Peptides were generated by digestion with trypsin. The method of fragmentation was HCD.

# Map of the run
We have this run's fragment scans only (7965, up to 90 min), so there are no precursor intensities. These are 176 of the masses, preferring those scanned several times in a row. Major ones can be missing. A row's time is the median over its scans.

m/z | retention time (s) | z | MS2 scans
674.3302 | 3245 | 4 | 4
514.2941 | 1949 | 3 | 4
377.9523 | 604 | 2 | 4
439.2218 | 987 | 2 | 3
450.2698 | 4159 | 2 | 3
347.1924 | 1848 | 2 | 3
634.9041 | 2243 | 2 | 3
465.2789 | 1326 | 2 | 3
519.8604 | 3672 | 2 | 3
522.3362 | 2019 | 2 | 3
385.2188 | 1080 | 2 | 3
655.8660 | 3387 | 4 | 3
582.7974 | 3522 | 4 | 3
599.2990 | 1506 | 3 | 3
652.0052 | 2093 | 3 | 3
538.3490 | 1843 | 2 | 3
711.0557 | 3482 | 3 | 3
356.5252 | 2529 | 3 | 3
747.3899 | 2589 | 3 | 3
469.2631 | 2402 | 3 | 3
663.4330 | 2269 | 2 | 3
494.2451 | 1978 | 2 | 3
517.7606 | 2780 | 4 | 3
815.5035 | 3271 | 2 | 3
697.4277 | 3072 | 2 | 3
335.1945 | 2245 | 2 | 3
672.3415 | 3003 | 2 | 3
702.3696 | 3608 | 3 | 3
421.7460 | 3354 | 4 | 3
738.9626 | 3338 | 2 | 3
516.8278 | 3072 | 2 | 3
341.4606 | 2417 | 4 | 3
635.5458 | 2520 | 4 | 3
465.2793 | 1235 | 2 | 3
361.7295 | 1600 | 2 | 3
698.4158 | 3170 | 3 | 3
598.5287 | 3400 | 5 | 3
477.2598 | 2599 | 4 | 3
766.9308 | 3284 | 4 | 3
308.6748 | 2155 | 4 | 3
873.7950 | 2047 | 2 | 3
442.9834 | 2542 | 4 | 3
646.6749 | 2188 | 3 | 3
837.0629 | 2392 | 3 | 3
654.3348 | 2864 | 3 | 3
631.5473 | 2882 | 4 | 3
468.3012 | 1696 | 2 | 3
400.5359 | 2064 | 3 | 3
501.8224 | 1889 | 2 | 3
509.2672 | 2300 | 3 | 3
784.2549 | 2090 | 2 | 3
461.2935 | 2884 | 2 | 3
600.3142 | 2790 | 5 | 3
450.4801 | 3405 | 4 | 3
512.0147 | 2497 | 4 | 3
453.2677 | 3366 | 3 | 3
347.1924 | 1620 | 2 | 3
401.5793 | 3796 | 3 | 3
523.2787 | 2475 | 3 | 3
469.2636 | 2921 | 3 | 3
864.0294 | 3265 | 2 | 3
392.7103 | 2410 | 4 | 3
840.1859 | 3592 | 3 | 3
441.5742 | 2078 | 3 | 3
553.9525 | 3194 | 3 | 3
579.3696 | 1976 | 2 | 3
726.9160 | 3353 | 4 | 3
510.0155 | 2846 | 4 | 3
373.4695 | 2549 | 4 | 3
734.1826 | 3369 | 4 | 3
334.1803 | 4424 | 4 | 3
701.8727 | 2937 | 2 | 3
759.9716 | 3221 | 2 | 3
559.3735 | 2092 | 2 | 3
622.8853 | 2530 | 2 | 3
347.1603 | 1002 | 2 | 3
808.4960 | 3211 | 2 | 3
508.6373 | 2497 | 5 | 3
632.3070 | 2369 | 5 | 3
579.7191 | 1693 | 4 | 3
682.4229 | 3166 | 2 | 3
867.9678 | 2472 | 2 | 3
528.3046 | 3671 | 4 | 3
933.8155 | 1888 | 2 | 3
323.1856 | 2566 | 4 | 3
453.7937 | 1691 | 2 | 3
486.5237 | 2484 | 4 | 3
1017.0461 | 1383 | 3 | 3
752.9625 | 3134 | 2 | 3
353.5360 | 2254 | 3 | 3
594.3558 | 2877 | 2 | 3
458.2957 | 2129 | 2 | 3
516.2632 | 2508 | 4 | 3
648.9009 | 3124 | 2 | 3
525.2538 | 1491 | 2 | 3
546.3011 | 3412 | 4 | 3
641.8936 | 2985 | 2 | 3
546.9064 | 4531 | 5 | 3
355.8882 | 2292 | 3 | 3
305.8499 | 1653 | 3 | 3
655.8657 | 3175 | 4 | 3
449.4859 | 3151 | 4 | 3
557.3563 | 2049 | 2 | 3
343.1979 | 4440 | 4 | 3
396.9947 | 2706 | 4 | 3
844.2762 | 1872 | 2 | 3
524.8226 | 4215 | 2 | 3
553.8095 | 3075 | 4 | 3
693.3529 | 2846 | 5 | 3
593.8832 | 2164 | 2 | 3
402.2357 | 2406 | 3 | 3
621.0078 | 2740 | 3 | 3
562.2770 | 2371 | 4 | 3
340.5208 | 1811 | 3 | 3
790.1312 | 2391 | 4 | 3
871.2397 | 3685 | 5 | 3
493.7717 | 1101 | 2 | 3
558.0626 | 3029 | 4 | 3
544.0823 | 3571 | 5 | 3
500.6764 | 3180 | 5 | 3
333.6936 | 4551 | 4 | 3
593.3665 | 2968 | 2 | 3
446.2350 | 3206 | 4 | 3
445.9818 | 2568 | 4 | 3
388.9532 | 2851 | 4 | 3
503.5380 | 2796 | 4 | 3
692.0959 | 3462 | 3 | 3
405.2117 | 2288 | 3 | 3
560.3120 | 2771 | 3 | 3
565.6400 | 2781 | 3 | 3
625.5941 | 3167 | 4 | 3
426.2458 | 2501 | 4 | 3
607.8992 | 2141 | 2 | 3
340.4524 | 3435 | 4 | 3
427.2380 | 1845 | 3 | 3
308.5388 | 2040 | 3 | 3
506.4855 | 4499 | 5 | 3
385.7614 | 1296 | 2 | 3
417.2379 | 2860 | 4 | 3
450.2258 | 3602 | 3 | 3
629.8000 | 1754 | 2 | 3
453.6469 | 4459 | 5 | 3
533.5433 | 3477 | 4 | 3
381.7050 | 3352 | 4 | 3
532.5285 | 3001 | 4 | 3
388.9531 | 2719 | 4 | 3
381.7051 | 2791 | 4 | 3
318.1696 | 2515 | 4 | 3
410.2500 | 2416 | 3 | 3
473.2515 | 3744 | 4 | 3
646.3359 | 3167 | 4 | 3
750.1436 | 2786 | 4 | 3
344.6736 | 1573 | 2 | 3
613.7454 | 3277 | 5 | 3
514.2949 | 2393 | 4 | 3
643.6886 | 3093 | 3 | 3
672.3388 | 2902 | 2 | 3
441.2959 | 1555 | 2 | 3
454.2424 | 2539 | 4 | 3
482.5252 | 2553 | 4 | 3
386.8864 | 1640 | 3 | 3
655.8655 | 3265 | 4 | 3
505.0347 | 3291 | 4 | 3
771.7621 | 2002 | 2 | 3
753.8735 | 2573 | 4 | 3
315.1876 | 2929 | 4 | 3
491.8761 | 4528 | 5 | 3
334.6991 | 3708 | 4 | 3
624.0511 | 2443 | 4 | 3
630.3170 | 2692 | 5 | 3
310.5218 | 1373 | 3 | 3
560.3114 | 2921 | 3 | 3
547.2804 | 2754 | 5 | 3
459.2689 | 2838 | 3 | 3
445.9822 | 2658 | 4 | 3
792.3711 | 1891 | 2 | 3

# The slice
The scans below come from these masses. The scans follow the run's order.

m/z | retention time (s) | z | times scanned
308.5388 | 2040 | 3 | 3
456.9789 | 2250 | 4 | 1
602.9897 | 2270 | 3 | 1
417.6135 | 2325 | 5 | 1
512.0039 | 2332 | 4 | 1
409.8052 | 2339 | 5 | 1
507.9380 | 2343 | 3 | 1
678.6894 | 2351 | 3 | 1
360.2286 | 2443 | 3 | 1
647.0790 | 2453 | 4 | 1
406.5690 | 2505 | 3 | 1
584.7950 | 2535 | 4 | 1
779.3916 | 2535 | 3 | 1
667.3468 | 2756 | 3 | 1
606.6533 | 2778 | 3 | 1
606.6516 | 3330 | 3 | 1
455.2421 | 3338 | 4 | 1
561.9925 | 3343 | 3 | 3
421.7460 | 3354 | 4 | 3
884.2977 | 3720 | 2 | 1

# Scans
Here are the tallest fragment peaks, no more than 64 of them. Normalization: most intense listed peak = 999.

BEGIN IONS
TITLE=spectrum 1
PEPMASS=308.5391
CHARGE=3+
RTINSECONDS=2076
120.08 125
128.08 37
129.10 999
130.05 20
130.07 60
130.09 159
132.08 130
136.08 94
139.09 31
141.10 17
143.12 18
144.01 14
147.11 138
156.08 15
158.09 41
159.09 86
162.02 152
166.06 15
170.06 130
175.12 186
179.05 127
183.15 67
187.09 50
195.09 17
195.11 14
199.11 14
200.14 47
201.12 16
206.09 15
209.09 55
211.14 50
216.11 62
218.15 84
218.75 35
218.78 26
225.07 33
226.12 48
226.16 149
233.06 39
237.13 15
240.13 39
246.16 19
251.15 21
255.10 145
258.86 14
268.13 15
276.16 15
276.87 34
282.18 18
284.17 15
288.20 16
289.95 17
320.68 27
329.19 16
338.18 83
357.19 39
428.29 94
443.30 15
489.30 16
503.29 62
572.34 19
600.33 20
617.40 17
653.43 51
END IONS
Fragment matches: 129.10 y1-H2O, 130.09 y1-NH3, 147.11 y1, 200.14 y2-H2O, 201.12 y2-NH3, 218.15 y2, 428.29 y4, 653.43 y6
Best candidate: AAKPKPIAK
Confidence in the match: more likely than not, 80%
Other possibilities: none

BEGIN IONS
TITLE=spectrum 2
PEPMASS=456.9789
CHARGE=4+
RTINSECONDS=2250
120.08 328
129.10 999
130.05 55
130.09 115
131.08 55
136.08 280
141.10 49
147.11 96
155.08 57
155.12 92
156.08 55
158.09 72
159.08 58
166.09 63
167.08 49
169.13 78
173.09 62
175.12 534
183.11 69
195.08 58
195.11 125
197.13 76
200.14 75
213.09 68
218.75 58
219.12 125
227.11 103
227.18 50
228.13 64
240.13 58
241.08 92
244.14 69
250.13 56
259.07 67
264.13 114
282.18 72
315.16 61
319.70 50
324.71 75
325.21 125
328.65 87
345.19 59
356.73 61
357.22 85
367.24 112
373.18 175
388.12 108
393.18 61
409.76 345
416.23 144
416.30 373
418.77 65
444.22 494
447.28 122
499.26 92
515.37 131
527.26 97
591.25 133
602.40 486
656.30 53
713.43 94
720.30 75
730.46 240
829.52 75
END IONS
Fragment matches: 158.09 y1-NH3, 175.12 y1, 200.14 y3-NH3++, 227.11 b2-NH3, 244.14 b2, 345.19 a3, 356.73 y6-H2O++, 357.22 y6-NH3++, 373.18 b3, 416.23 a4, 416.30 y3, 444.22 b4, 515.37 y4, 527.26 b5-CH4SO, 591.25 b5, 602.40 y5, 656.30 b6-CH4SO, 713.43 y6-NH3, 720.30 b6, 730.46 y6, 829.52 y7
Best candidate: SREAM[Oxidation]EEM[Oxidation]VQSVIKR
Confidence in the match: almost certain, 99%
Other possibilities: none

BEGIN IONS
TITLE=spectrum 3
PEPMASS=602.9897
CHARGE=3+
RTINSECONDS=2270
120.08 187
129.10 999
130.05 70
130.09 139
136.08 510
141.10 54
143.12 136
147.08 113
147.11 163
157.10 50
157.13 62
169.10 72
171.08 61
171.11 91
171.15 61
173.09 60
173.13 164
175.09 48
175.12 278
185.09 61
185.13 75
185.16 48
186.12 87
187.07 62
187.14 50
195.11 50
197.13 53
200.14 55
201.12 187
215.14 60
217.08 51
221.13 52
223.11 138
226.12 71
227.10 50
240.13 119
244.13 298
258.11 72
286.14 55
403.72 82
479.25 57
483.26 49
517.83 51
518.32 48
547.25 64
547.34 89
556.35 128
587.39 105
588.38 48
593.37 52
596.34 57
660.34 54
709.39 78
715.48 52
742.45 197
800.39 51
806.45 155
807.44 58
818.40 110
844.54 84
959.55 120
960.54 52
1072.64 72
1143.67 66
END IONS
Fragment matches: 136.08 immonium Y, 173.13 a2, 175.12 y1, 201.12 b2, 258.11 GEA internal, 587.39 y5, 715.48 y6, 844.54 y7, 959.55 y8, 1072.64 y9, 1143.67 y10
Best candidate: ISYNGEALDEKSVLLR
Confidence in the match: almost certain, 99%
Other possibilities: none

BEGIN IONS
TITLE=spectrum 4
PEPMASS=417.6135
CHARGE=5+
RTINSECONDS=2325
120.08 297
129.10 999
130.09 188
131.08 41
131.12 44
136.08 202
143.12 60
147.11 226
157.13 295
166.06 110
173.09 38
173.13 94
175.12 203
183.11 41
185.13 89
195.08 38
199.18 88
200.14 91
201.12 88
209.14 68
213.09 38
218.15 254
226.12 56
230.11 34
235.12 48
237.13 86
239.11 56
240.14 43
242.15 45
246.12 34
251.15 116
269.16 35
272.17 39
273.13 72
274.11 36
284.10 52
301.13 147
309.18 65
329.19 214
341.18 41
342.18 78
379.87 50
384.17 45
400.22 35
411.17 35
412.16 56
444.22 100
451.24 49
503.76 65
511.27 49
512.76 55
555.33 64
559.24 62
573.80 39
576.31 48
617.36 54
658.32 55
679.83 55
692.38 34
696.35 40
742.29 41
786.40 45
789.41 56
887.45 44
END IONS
Fragment matches: 129.10 y1-H2O, 130.09 y1-NH3, 136.08 immonium Y, 147.11 y1, 157.13 a2, 185.13 b2, 200.14 y2-H2O, 201.12 y2-NH3, 218.15 y2, 309.18 y6++, 341.18 PDK internal, 400.22 y4-H2O, 573.80 y11++, 617.36 y6, 679.83 y13++, 789.41 y8
Best candidate: LALQYHPDKNDGDAKAEAK
Confidence in the match: highly likely, 90%
Other possibilities: none

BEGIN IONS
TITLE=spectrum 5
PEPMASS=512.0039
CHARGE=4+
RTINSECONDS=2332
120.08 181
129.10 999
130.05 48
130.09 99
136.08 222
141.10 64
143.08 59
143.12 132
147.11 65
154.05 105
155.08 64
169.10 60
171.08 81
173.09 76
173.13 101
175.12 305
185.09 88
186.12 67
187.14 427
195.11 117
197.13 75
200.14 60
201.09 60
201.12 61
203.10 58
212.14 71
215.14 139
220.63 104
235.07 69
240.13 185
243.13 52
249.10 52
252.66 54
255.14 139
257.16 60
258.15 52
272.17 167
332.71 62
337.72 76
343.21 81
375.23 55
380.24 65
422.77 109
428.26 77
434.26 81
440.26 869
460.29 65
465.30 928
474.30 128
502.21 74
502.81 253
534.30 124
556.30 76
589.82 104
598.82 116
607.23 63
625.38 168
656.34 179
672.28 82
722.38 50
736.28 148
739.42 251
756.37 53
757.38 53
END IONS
Fragment matches: 171.08 b2-CH4SO, 175.12 y1, 220.63 y4++, 235.07 b2, 255.14 y2-NH3, 272.17 y2, 343.21 y3, 428.26 KNGK internal, 434.26 y8++, 440.26 y4, 502.21 KEDE internal, 534.30 y10++, 589.82 y11-H2O++, 598.82 y11++, 607.23 b5, 625.38 y6, 672.28 b6-CH4SO, 736.28 b6, 739.42 y7
Best candidate: SM[Oxidation]KEDEIEAEKNGKPAPR
Confidence in the match: almost certain, 99%
Other possibilities: none

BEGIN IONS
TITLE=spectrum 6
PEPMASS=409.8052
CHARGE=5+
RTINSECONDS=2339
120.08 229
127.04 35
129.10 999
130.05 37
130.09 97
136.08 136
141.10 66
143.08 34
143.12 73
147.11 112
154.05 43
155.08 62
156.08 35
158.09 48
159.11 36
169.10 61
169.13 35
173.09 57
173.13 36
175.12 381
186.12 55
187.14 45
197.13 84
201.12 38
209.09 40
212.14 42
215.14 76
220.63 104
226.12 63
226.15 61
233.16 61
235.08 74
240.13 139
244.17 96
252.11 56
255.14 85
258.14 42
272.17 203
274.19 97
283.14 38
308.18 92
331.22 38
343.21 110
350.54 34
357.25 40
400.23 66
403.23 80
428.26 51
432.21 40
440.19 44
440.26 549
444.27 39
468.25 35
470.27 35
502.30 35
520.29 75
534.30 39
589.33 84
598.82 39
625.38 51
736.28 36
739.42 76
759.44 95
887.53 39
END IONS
The same neutral mass as scan 5, at another charge and at about the same time. The peaks in common include scan 5's y2, y3, y4, y4++, y6, y7, y10++ and y11++.
Fragment matches: 158.09 y1-NH3, 175.12 y1, 220.63 y4++, 255.14 y2-NH3, 272.17 y2, 343.21 y3, 428.26 KNGK internal, 440.26 y4, 534.30 y10++, 598.82 y11++, 625.38 y6, 736.28 b6, 739.42 y7
Best candidate: SM[Oxidation]KEDEIEAEKNGKPAPR
Confidence in the match: almost certain, 99%
Other possibilities: none

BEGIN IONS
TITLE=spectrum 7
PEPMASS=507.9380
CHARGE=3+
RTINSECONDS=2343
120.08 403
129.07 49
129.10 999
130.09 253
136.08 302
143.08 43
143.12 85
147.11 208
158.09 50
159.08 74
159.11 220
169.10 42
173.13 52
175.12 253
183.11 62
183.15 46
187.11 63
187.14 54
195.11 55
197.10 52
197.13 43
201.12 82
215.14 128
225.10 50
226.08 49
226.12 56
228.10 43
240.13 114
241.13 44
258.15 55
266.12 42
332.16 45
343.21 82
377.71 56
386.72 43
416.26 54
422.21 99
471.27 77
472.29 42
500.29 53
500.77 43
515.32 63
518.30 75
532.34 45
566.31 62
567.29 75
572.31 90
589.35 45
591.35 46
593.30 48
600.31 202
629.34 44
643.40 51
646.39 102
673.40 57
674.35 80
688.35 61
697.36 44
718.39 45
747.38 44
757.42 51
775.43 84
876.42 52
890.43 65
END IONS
Fragment matches: 120.08 immonium F, 129.10 y1-H2O, 130.09 y1-NH3, 147.11 y1, 159.11 a2, 169.10 b2-H2O, 187.11 b2, 258.15 y2-H2O, 343.21 b3, 471.27 b4, 500.29 ETRL internal, 567.29 b9++, 572.31 a5, 600.31 b5, 646.39 y5, 688.35 b11++, 747.38 b6, 757.42 y6-H2O, 775.43 y6, 876.42 b7
Best candidate: SVRQEFETRLEK
Confidence in the match: almost certain, 99%
Other possibilities: none

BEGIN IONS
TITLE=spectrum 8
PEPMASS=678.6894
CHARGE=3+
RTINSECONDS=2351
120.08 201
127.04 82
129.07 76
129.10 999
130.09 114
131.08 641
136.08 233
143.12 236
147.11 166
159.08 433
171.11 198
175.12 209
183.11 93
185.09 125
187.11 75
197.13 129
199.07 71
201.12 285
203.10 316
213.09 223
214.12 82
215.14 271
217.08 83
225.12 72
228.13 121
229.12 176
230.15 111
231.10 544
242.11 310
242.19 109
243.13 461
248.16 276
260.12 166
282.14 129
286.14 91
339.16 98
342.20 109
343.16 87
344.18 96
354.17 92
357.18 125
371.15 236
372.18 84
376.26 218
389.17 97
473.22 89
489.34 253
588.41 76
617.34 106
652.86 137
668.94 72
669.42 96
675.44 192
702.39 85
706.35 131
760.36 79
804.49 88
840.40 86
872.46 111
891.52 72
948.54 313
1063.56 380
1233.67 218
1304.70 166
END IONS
Fragment matches: 129.07 AG internal, 129.10 y1-H2O, 130.09 y1-NH3, 131.08 a2, 143.12 VA-CO internal, 147.11 y1, 159.08 b2, 171.11 VA internal, 187.11 SV internal, 199.07 SE-H2O internal, 201.12 EV-CO internal, 203.10 TE-CO internal, 213.09 TE-H2O internal, 215.14 EI-CO internal, 217.08 SE internal, 225.12 EI-H2O internal, 228.13 VAG internal, 229.12 EV internal, 230.15 y2-H2O, 231.10 TE internal, 242.11 b3-H2O, 242.19 LK internal, 243.13 EI internal, 248.16 y2, 260.12 b3, 286.14 GLD internal, 342.20 IEV internal, 343.16 GLDG internal, 344.18 TEI internal, 354.17 EIE-H2O internal, 357.18 EVAG internal, 371.15 b4-H2O, 372.18 EIE internal, 376.26 y3, 389.17 b4, 473.22 TEIE internal, 489.34 y4, 588.41 y5, 617.34 y12++, 652.86 y13++, 675.44 y6, 702.39 y14++, 840.40 b9-H2O, 891.52 y8, 948.54 y9, 1063.56 y10, 1233.67 y12, 1304.70 y13
Best candidate: SATEIEVAGLDGSESVLKTK
Confidence in the match: almost certain, 99%
Other possibilities: none

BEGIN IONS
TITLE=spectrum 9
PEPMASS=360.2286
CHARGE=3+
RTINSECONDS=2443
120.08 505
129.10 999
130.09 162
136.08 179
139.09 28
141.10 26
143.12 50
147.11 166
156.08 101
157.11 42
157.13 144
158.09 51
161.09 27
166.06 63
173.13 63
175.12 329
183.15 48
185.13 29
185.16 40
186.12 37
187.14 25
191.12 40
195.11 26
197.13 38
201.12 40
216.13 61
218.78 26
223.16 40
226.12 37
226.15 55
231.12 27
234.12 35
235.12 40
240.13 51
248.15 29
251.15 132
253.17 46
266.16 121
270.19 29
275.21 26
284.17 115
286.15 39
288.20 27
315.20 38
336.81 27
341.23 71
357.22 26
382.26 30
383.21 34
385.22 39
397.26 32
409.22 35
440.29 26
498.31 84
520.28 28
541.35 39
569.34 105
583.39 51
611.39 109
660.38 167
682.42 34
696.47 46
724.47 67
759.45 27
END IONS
Fragment matches: 129.10 y1-H2O, 130.09 y1-NH3, 147.11 y1, 157.13 a2, 185.13 b2, 266.16 y2-H2O, 284.17 y2, 341.23 b3, 397.26 y3, 569.34 b5, 682.42 b6
Best candidate: AIRVELIHK
Confidence in the match: almost certain, 99%
Other possibilities: none

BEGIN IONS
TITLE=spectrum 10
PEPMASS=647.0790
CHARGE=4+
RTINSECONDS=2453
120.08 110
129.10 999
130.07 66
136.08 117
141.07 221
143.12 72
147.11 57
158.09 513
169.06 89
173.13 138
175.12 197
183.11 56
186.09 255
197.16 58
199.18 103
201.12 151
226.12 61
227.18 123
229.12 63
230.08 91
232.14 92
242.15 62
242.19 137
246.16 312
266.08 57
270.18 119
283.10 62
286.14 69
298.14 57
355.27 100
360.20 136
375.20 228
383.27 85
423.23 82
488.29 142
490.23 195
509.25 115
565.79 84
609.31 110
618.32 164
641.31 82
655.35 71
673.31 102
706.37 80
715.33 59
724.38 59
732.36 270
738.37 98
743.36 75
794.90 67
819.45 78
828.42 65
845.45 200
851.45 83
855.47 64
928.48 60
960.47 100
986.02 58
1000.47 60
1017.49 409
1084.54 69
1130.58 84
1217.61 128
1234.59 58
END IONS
Fragment matches: 158.09 a2, 169.06 b2-NH3, 173.13 SL-CO internal, 175.12 y1, 183.11 SL-H2O internal, 186.09 b2, 201.12 SL internal, 229.12 VE internal, 230.08 ND internal, 246.16 y2, 283.10 b3-NH3, 286.14 LGD internal, 375.20 y3, 423.23 y7++, 490.23 y4, 509.25 y9++, 565.79 y10++, 609.31 y11++, 618.32 y5, 715.33 y6-NH3, 724.38 y20+++, 732.36 y6, 828.42 y7-NH3, 845.45 y7, 960.47 y8, 986.02 y18++, 1000.47 y9-NH3, 1017.49 y9, 1130.58 y10, 1217.61 y11
Best candidate: NANDSLNGRVVEVSLGDLNKDEAR
Confidence in the match: almost certain, 99%
Other possibilities: none

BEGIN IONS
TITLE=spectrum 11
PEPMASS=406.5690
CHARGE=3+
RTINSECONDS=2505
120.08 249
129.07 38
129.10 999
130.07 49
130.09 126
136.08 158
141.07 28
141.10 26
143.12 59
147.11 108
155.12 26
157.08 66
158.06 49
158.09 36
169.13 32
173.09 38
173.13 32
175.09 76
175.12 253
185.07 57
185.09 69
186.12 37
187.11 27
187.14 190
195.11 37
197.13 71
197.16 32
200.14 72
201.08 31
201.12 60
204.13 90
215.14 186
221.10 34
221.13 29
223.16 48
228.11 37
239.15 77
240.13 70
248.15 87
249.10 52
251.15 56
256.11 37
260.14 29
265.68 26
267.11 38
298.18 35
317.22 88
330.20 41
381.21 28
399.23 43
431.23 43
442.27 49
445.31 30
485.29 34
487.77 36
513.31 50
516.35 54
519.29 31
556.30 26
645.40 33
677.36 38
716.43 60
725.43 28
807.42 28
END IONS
Fragment matches: 129.10 y1-H2O, 130.09 y1-NH3, 147.11 y1, 186.12 y2-H2O, 187.11 y2-NH3, 204.13 y2, 260.14 b2, 317.22 y3, 445.31 y4, 516.35 y5, 645.40 y6, 716.43 y7
Best candidate: MKEIAEAKLGK
Confidence in the match: highly likely, 90%
Other possibilities: none

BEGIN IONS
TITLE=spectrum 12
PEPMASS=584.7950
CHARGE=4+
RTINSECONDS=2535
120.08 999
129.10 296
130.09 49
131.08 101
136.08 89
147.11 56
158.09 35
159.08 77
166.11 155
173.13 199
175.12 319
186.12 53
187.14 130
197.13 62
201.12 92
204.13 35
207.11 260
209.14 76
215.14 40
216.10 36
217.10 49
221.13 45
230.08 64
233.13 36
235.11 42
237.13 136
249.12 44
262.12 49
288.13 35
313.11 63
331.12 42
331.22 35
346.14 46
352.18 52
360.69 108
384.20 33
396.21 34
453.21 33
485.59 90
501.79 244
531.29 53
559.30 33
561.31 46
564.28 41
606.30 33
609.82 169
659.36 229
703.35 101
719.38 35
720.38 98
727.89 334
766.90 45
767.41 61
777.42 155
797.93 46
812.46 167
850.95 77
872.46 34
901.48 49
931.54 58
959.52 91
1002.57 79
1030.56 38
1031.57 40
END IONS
Fragment matches: 120.08 immonium F, 131.08 a2, 158.09 y1-NH3, 159.08 b2, 173.13 VT-CO internal, 175.12 y1, 187.14 TI-CO internal, 197.13 TI-H2O internal, 201.12 VT internal, 207.11 SF-CO internal, 209.14 VH-CO internal, 215.14 TI internal, 221.13 TF-CO internal, 230.08 ND internal, 235.11 SF internal, 237.13 VH internal, 249.12 TF internal, 262.12 FN internal, 288.13 b3-H2O, 313.11 NDT-H2O internal, 331.12 NDT internal, 384.20 FVH internal, 453.21 HVTD internal, 485.59 y13+++, 501.79 y9++, 559.30 y10++, 609.82 y11++, 659.36 y12++, 727.89 y13++, 777.42 y14++, 850.95 y15++, 872.46 y8-NH3, 901.48 y16++, 1002.57 y9
Best candidate: ASFNDTFVHVTDLSGRETIAR
Confidence in the match: almost certain, 99%
Other possibilities: none

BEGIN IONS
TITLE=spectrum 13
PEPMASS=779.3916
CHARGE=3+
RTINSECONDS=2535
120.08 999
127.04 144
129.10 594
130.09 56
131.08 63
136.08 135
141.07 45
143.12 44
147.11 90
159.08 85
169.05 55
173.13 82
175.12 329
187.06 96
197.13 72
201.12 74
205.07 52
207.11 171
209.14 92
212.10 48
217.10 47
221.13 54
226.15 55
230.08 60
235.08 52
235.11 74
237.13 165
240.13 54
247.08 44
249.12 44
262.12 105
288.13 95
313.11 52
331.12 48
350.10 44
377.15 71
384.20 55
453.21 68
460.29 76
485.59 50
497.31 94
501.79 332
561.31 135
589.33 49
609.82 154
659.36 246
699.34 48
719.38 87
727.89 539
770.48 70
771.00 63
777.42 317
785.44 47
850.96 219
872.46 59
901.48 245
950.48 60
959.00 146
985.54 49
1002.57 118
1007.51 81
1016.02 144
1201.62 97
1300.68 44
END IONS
The same neutral mass as scan 12, at another charge and at about the same time. Recurring here: that scan's y9, y9++, y11++, y12++, y13++, y14++, y15++ and y16++.
Fragment matches: 120.08 immonium F, 131.08 a2, 141.07 b2-H2O, 159.08 b2, 173.13 VT-CO internal, 175.12 y1, 201.12 VT internal, 207.11 SF-CO internal, 209.14 VH-CO internal, 221.13 TF-CO internal, 230.08 ND internal, 235.11 SF internal, 237.13 VH internal, 249.12 TF internal, 262.12 FN internal, 288.13 b3-H2O, 313.11 NDT-H2O internal, 331.12 NDT internal, 377.15 FND internal, 384.20 FVH internal, 453.21 HVTD internal, 460.29 y4, 501.79 y9++, 589.33 y5, 609.82 y11++, 659.36 y12++, 719.38 y13-NH3++, 727.89 y13++, 777.42 y14++, 850.96 y15++, 872.46 y8-NH3, 901.48 y16++, 950.48 y17-NH3++, 959.00 y17++, 985.54 y9-NH3, 1002.57 y9, 1007.51 y18-NH3++, 1016.02 y18++, 1201.62 y11-NH3, 1300.68 y12-NH3
Best candidate: ASFNDTFVHVTDLSGRETIAR
Confidence in the match: almost certain, 99%
Other possibilities: none

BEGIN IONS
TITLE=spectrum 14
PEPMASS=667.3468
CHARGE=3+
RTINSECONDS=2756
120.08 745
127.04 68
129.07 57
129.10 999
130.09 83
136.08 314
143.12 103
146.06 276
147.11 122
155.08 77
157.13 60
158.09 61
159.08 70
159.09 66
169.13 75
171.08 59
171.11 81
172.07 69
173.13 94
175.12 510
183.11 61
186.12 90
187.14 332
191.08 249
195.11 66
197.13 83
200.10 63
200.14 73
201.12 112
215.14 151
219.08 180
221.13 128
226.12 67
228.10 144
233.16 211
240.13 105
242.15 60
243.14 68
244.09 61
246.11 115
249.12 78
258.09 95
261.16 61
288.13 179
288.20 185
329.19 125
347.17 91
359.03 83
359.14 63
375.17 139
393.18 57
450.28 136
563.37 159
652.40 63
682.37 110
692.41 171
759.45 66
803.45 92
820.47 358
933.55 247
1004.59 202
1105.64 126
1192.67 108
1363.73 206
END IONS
Fragment matches: 120.08 immonium F, 158.09 y1-NH3, 175.12 y1, 191.08 a2, 219.08 b2, 228.10 SGT-H2O internal, 246.11 SGT internal, 359.14 b4-H2O, 393.18 SGTF internal, 450.28 y3, 563.37 y4, 682.37 y12++, 692.41 y5, 803.45 y6-NH3, 820.47 y6, 933.55 y7, 1004.59 y8, 1105.64 y9, 1192.67 y10, 1363.73 y12
Best candidate: MSGTFIGNSTAIQELFKR
Confidence in the match: almost certain, 99%
Other possibilities: none

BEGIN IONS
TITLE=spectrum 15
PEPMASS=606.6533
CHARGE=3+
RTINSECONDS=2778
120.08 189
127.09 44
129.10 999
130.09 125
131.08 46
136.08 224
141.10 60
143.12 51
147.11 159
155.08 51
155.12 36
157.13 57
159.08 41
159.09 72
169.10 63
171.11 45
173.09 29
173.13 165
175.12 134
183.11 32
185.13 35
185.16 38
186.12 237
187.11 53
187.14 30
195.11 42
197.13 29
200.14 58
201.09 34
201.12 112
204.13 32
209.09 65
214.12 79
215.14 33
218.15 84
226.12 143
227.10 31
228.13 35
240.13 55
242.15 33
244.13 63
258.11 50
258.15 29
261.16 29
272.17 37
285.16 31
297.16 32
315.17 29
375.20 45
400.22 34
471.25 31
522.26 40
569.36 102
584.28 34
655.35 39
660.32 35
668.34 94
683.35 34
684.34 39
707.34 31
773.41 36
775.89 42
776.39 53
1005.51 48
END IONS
Fragment matches: 120.08 immonium F, 129.10 y1-H2O, 130.09 y1-NH3, 131.08 y2++, 147.11 y1, 226.12 b2-H2O, 227.10 b2-NH3, 242.15 GAL internal, 244.13 b2, 258.11 AEG internal, 261.16 y2, 297.16 y6++, 315.17 b3, 375.20 y4, 522.26 y5, 707.34 y7, 1005.51 y10
Best candidate: DKAEGALKGIQNAFGGNK
Confidence in the match: almost certain, 99%
Other possibilities: none

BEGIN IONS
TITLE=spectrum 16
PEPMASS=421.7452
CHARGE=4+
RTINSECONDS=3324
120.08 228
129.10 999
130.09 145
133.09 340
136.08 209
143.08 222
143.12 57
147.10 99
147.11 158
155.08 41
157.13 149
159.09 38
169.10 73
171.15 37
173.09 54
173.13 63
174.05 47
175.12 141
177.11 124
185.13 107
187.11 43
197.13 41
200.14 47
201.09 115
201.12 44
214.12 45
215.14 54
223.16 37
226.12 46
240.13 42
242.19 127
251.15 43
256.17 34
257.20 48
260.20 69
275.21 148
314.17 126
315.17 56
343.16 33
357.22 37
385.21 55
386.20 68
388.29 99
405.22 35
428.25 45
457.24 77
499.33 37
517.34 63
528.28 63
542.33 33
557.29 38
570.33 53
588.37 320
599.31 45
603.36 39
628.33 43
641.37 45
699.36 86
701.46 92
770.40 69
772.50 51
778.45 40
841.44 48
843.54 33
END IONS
Fragment matches: 129.10 y1-H2O, 130.09 y1-NH3, 143.08 b2, 147.11 y1, 214.12 b3, 256.17 AAI internal, 257.20 y2-H2O, 275.21 y2, 314.17 ALE internal, 315.17 AKD internal, 385.21 ALEA internal, 386.20 AAKD internal, 388.29 y3, 428.25 KDAL internal, 499.33 y4-H2O, 517.34 y4, 528.28 b6, 588.37 y5, 599.31 b7, 701.46 y6, 772.50 y7, 841.44 b9, 843.54 y8
Best candidate: AAAAKDALEAAIAEIKK
Confidence in the match: almost certain, 99%
Other possibilities: none

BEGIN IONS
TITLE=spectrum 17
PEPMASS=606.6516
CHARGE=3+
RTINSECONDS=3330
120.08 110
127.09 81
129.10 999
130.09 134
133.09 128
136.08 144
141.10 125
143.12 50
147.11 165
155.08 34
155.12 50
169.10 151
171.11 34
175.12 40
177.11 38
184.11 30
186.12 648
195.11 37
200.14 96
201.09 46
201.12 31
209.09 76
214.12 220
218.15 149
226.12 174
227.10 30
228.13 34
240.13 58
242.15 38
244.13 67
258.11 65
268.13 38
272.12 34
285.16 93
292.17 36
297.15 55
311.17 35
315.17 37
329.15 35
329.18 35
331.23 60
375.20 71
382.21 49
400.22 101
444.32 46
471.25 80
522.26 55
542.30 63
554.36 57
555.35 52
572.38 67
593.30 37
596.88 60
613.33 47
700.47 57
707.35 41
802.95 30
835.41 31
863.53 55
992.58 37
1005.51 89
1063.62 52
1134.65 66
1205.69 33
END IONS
Same precursor as scan 15, but 9 min later. Recurring here: scan 15's b2, b3, y1, y4, y5, y6++, y7 and y10.
Fragment matches: 120.08 immonium F, 129.10 y1-H2O, 130.09 y1-NH3, 147.11 y1, 226.12 b2-H2O, 227.10 b2-NH3, 244.13 b2, 297.15 y6++, 315.17 b3, 375.20 y4, 522.26 y5, 593.30 y6, 613.33 b12++, 707.35 y7, 835.41 y8, 1005.51 y10
Best candidate: DKAEGALKGIQNAFGGNK
Confidence in the match: almost certain, 99%
Other possibilities: none
Probable co-eluting peptide: NVAAKEAAAEYKQLLAK/3 at m/z 606.68, with 214.12 b2, 218.15 y2, 285.16 b3, 331.23 y3, 444.32 y4, 572.38 y5, 700.47 y6, 863.53 y7, 992.58 y8, 1134.65 y10, 1205.69 y11

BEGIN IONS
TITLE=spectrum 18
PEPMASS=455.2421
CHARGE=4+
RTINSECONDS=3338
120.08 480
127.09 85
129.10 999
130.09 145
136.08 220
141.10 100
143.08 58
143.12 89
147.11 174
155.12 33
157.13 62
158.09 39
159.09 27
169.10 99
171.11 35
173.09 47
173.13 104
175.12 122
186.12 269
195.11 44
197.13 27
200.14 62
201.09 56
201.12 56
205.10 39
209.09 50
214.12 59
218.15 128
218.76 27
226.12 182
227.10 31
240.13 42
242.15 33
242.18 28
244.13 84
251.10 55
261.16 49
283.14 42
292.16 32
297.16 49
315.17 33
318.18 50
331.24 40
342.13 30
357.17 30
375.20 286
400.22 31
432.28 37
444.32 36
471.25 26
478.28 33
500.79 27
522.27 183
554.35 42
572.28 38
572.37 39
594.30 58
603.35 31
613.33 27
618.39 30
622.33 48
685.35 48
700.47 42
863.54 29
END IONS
The same neutral mass as scan 15, at another charge, but 9 min later. The peaks in common include that scan's b2, b3, y1, y2, y4, y5 and y6++.
Fragment matches: 120.08 immonium F, 129.10 y1-H2O, 130.09 y1-NH3, 147.11 y1, 226.12 b2-H2O, 227.10 b2-NH3, 242.15 GAL internal, 244.13 b2, 261.16 y2, 297.16 y6++, 315.17 b3, 318.18 y3, 375.20 y4, 522.27 y5, 613.33 b12++, 685.35 b7
Best candidate: DKAEGALKGIQNAFGGNK
Confidence in the match: almost certain, 99%
Other possibilities: none

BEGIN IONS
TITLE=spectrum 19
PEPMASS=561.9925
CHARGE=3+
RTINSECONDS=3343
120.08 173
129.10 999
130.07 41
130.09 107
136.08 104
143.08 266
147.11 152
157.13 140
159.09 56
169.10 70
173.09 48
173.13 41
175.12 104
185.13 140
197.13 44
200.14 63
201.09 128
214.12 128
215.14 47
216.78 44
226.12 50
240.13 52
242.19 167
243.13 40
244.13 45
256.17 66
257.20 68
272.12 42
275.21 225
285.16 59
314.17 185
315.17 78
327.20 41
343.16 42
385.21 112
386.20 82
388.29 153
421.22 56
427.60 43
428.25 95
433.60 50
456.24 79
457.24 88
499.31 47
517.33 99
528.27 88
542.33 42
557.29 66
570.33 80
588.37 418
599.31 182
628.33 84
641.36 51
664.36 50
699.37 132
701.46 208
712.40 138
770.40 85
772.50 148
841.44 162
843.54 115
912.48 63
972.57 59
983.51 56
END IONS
Same neutral mass as scan 16, in a different charge state and at about the same time. Shared peaks include that scan's y1, y2, y3, y4, y5, y6, y7 and y8.
Fragment matches: 129.10 y1-H2O, 130.09 y1-NH3, 143.08 b2, 147.11 y1, 157.13 AL-CO internal, 173.09 EA-CO internal, 185.13 AL internal, 200.14 AK internal, 201.09 EA internal, 214.12 b3, 215.14 LE-CO internal, 242.19 IK internal, 243.13 LE internal, 244.13 KD internal, 256.17 AAI internal, 257.20 y2-H2O, 272.12 EAA internal, 275.21 y2, 285.16 b4, 314.17 ALE internal, 315.17 AKD internal, 327.20 AAIA internal, 385.21 ALEA internal, 386.20 AAKD internal, 388.29 y3, 421.22 b9++, 517.33 y4, 528.27 b6, 588.37 y5, 599.31 b7, 701.46 y6, 712.40 b8, 772.50 y7, 841.44 b9, 843.54 y8, 912.48 b10, 972.57 y9, 983.51 b11
Best candidate: AAAAKDALEAAIAEIKK
Confidence in the match: almost certain, 99%
Other possibilities: none

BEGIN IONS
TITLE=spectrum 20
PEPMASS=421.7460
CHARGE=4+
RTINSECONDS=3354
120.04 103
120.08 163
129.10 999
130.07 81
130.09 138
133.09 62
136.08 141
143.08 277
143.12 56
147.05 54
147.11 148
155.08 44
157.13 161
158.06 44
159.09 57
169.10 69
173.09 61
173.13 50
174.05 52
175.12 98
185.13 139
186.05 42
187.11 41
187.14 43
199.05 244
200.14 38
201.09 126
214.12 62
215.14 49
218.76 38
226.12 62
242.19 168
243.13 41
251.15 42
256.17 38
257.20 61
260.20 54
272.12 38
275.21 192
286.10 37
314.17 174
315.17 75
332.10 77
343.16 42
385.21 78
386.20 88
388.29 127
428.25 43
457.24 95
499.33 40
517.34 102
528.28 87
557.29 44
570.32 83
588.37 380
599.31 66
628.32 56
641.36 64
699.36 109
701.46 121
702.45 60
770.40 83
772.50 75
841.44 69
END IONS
Same neutral mass as scan 19, at another charge and at about the same time. Recurring here: that scan's b9, y1, y2, y3, y4, y5, y6 and y7.
Fragment matches: 129.10 y1-H2O, 130.09 y1-NH3, 143.08 b2, 147.11 y1, 214.12 b3, 256.17 AAI internal, 257.20 y2-H2O, 272.12 EAA internal, 275.21 y2, 314.17 ALE internal, 315.17 AKD internal, 385.21 ALEA internal, 386.20 AAKD internal, 388.29 y3, 428.25 KDAL internal, 499.33 y4-H2O, 517.34 y4, 528.28 b6, 588.37 y5, 599.31 b7, 701.46 y6, 772.50 y7, 841.44 b9
Best candidate: AAAAKDALEAAIAEIKK
Confidence in the match: almost certain, 99%
Other possibilities: none

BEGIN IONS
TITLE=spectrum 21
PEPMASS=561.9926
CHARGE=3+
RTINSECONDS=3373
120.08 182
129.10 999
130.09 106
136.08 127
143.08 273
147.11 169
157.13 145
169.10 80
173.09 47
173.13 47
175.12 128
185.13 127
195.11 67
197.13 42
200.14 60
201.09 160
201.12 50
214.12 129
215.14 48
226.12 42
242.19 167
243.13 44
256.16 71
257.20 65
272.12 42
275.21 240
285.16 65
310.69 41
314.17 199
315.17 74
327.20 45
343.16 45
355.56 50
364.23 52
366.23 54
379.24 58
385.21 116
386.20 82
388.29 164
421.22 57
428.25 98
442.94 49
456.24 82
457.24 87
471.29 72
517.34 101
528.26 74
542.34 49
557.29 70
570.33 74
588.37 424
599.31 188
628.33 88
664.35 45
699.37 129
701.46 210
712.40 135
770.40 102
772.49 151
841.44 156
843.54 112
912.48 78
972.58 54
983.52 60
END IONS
The same precursor as scan 19. Shared peaks include that scan's y1, y2, y3, y4, y5, y6, y7 and y9.
Fragment matches: 129.10 y1-H2O, 130.09 y1-NH3, 143.08 b2, 147.11 y1, 214.12 b3, 256.16 AAI internal, 257.20 y2-H2O, 272.12 EAA internal, 275.21 y2, 285.16 b4, 314.17 ALE internal, 315.17 AKD internal, 327.20 AAIA internal, 385.21 ALEA internal, 386.20 AAKD internal, 388.29 y3, 421.22 b9++, 517.34 y4, 588.37 y5, 599.31 b7, 701.46 y6, 712.40 b8, 772.49 y7, 841.44 b9, 912.48 b10, 972.58 y9, 983.52 b11
Best candidate: AAAAKDALEAAIAEIKK
Confidence in the match: almost certain, 99%
Other possibilities: none

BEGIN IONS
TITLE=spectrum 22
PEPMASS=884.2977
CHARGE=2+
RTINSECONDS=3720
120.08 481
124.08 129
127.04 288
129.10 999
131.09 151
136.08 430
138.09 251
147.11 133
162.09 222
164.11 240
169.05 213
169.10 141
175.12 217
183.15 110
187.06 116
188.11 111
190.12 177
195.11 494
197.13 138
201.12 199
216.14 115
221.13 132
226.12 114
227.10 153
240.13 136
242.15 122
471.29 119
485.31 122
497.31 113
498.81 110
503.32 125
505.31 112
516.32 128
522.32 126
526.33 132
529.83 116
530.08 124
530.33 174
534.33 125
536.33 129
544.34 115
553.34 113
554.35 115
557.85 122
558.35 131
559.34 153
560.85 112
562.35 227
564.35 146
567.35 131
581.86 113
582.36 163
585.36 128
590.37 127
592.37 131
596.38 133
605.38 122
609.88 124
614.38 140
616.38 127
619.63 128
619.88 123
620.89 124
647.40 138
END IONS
Fragment matches: none made
Best candidate: no peptide assigned

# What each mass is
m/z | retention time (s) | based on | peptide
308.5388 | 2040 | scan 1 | AAKPKPIAK (uncertain)
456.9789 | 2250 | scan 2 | SREAM[Oxidation]EEM[Oxidation]VQSVIKR
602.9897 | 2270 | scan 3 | ISYNGEALDEKSVLLR
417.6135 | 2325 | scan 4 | LALQYHPDKNDGDAKAEAK
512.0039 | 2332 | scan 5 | SM[Oxidation]KEDEIEAEKNGKPAPR
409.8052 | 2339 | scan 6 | SM[Oxidation]KEDEIEAEKNGKPAPR
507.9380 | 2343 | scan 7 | SVRQEFETRLEK
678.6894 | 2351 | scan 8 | SATEIEVAGLDGSESVLKTK
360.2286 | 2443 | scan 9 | AIRVELIHK
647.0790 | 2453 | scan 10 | NANDSLNGRVVEVSLGDLNKDEAR
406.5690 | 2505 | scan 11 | MKEIAEAKLGK
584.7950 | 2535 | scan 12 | ASFNDTFVHVTDLSGRETIAR
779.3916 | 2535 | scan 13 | ASFNDTFVHVTDLSGRETIAR
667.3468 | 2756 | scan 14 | MSGTFIGNSTAIQELFKR
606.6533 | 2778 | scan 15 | DKAEGALKGIQNAFGGNK
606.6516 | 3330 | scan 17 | DKAEGALKGIQNAFGGNK
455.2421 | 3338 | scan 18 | DKAEGALKGIQNAFGGNK
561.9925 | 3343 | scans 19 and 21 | AAAAKDALEAAIAEIKK
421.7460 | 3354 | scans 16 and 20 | AAAAKDALEAAIAEIKK
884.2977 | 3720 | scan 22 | unknown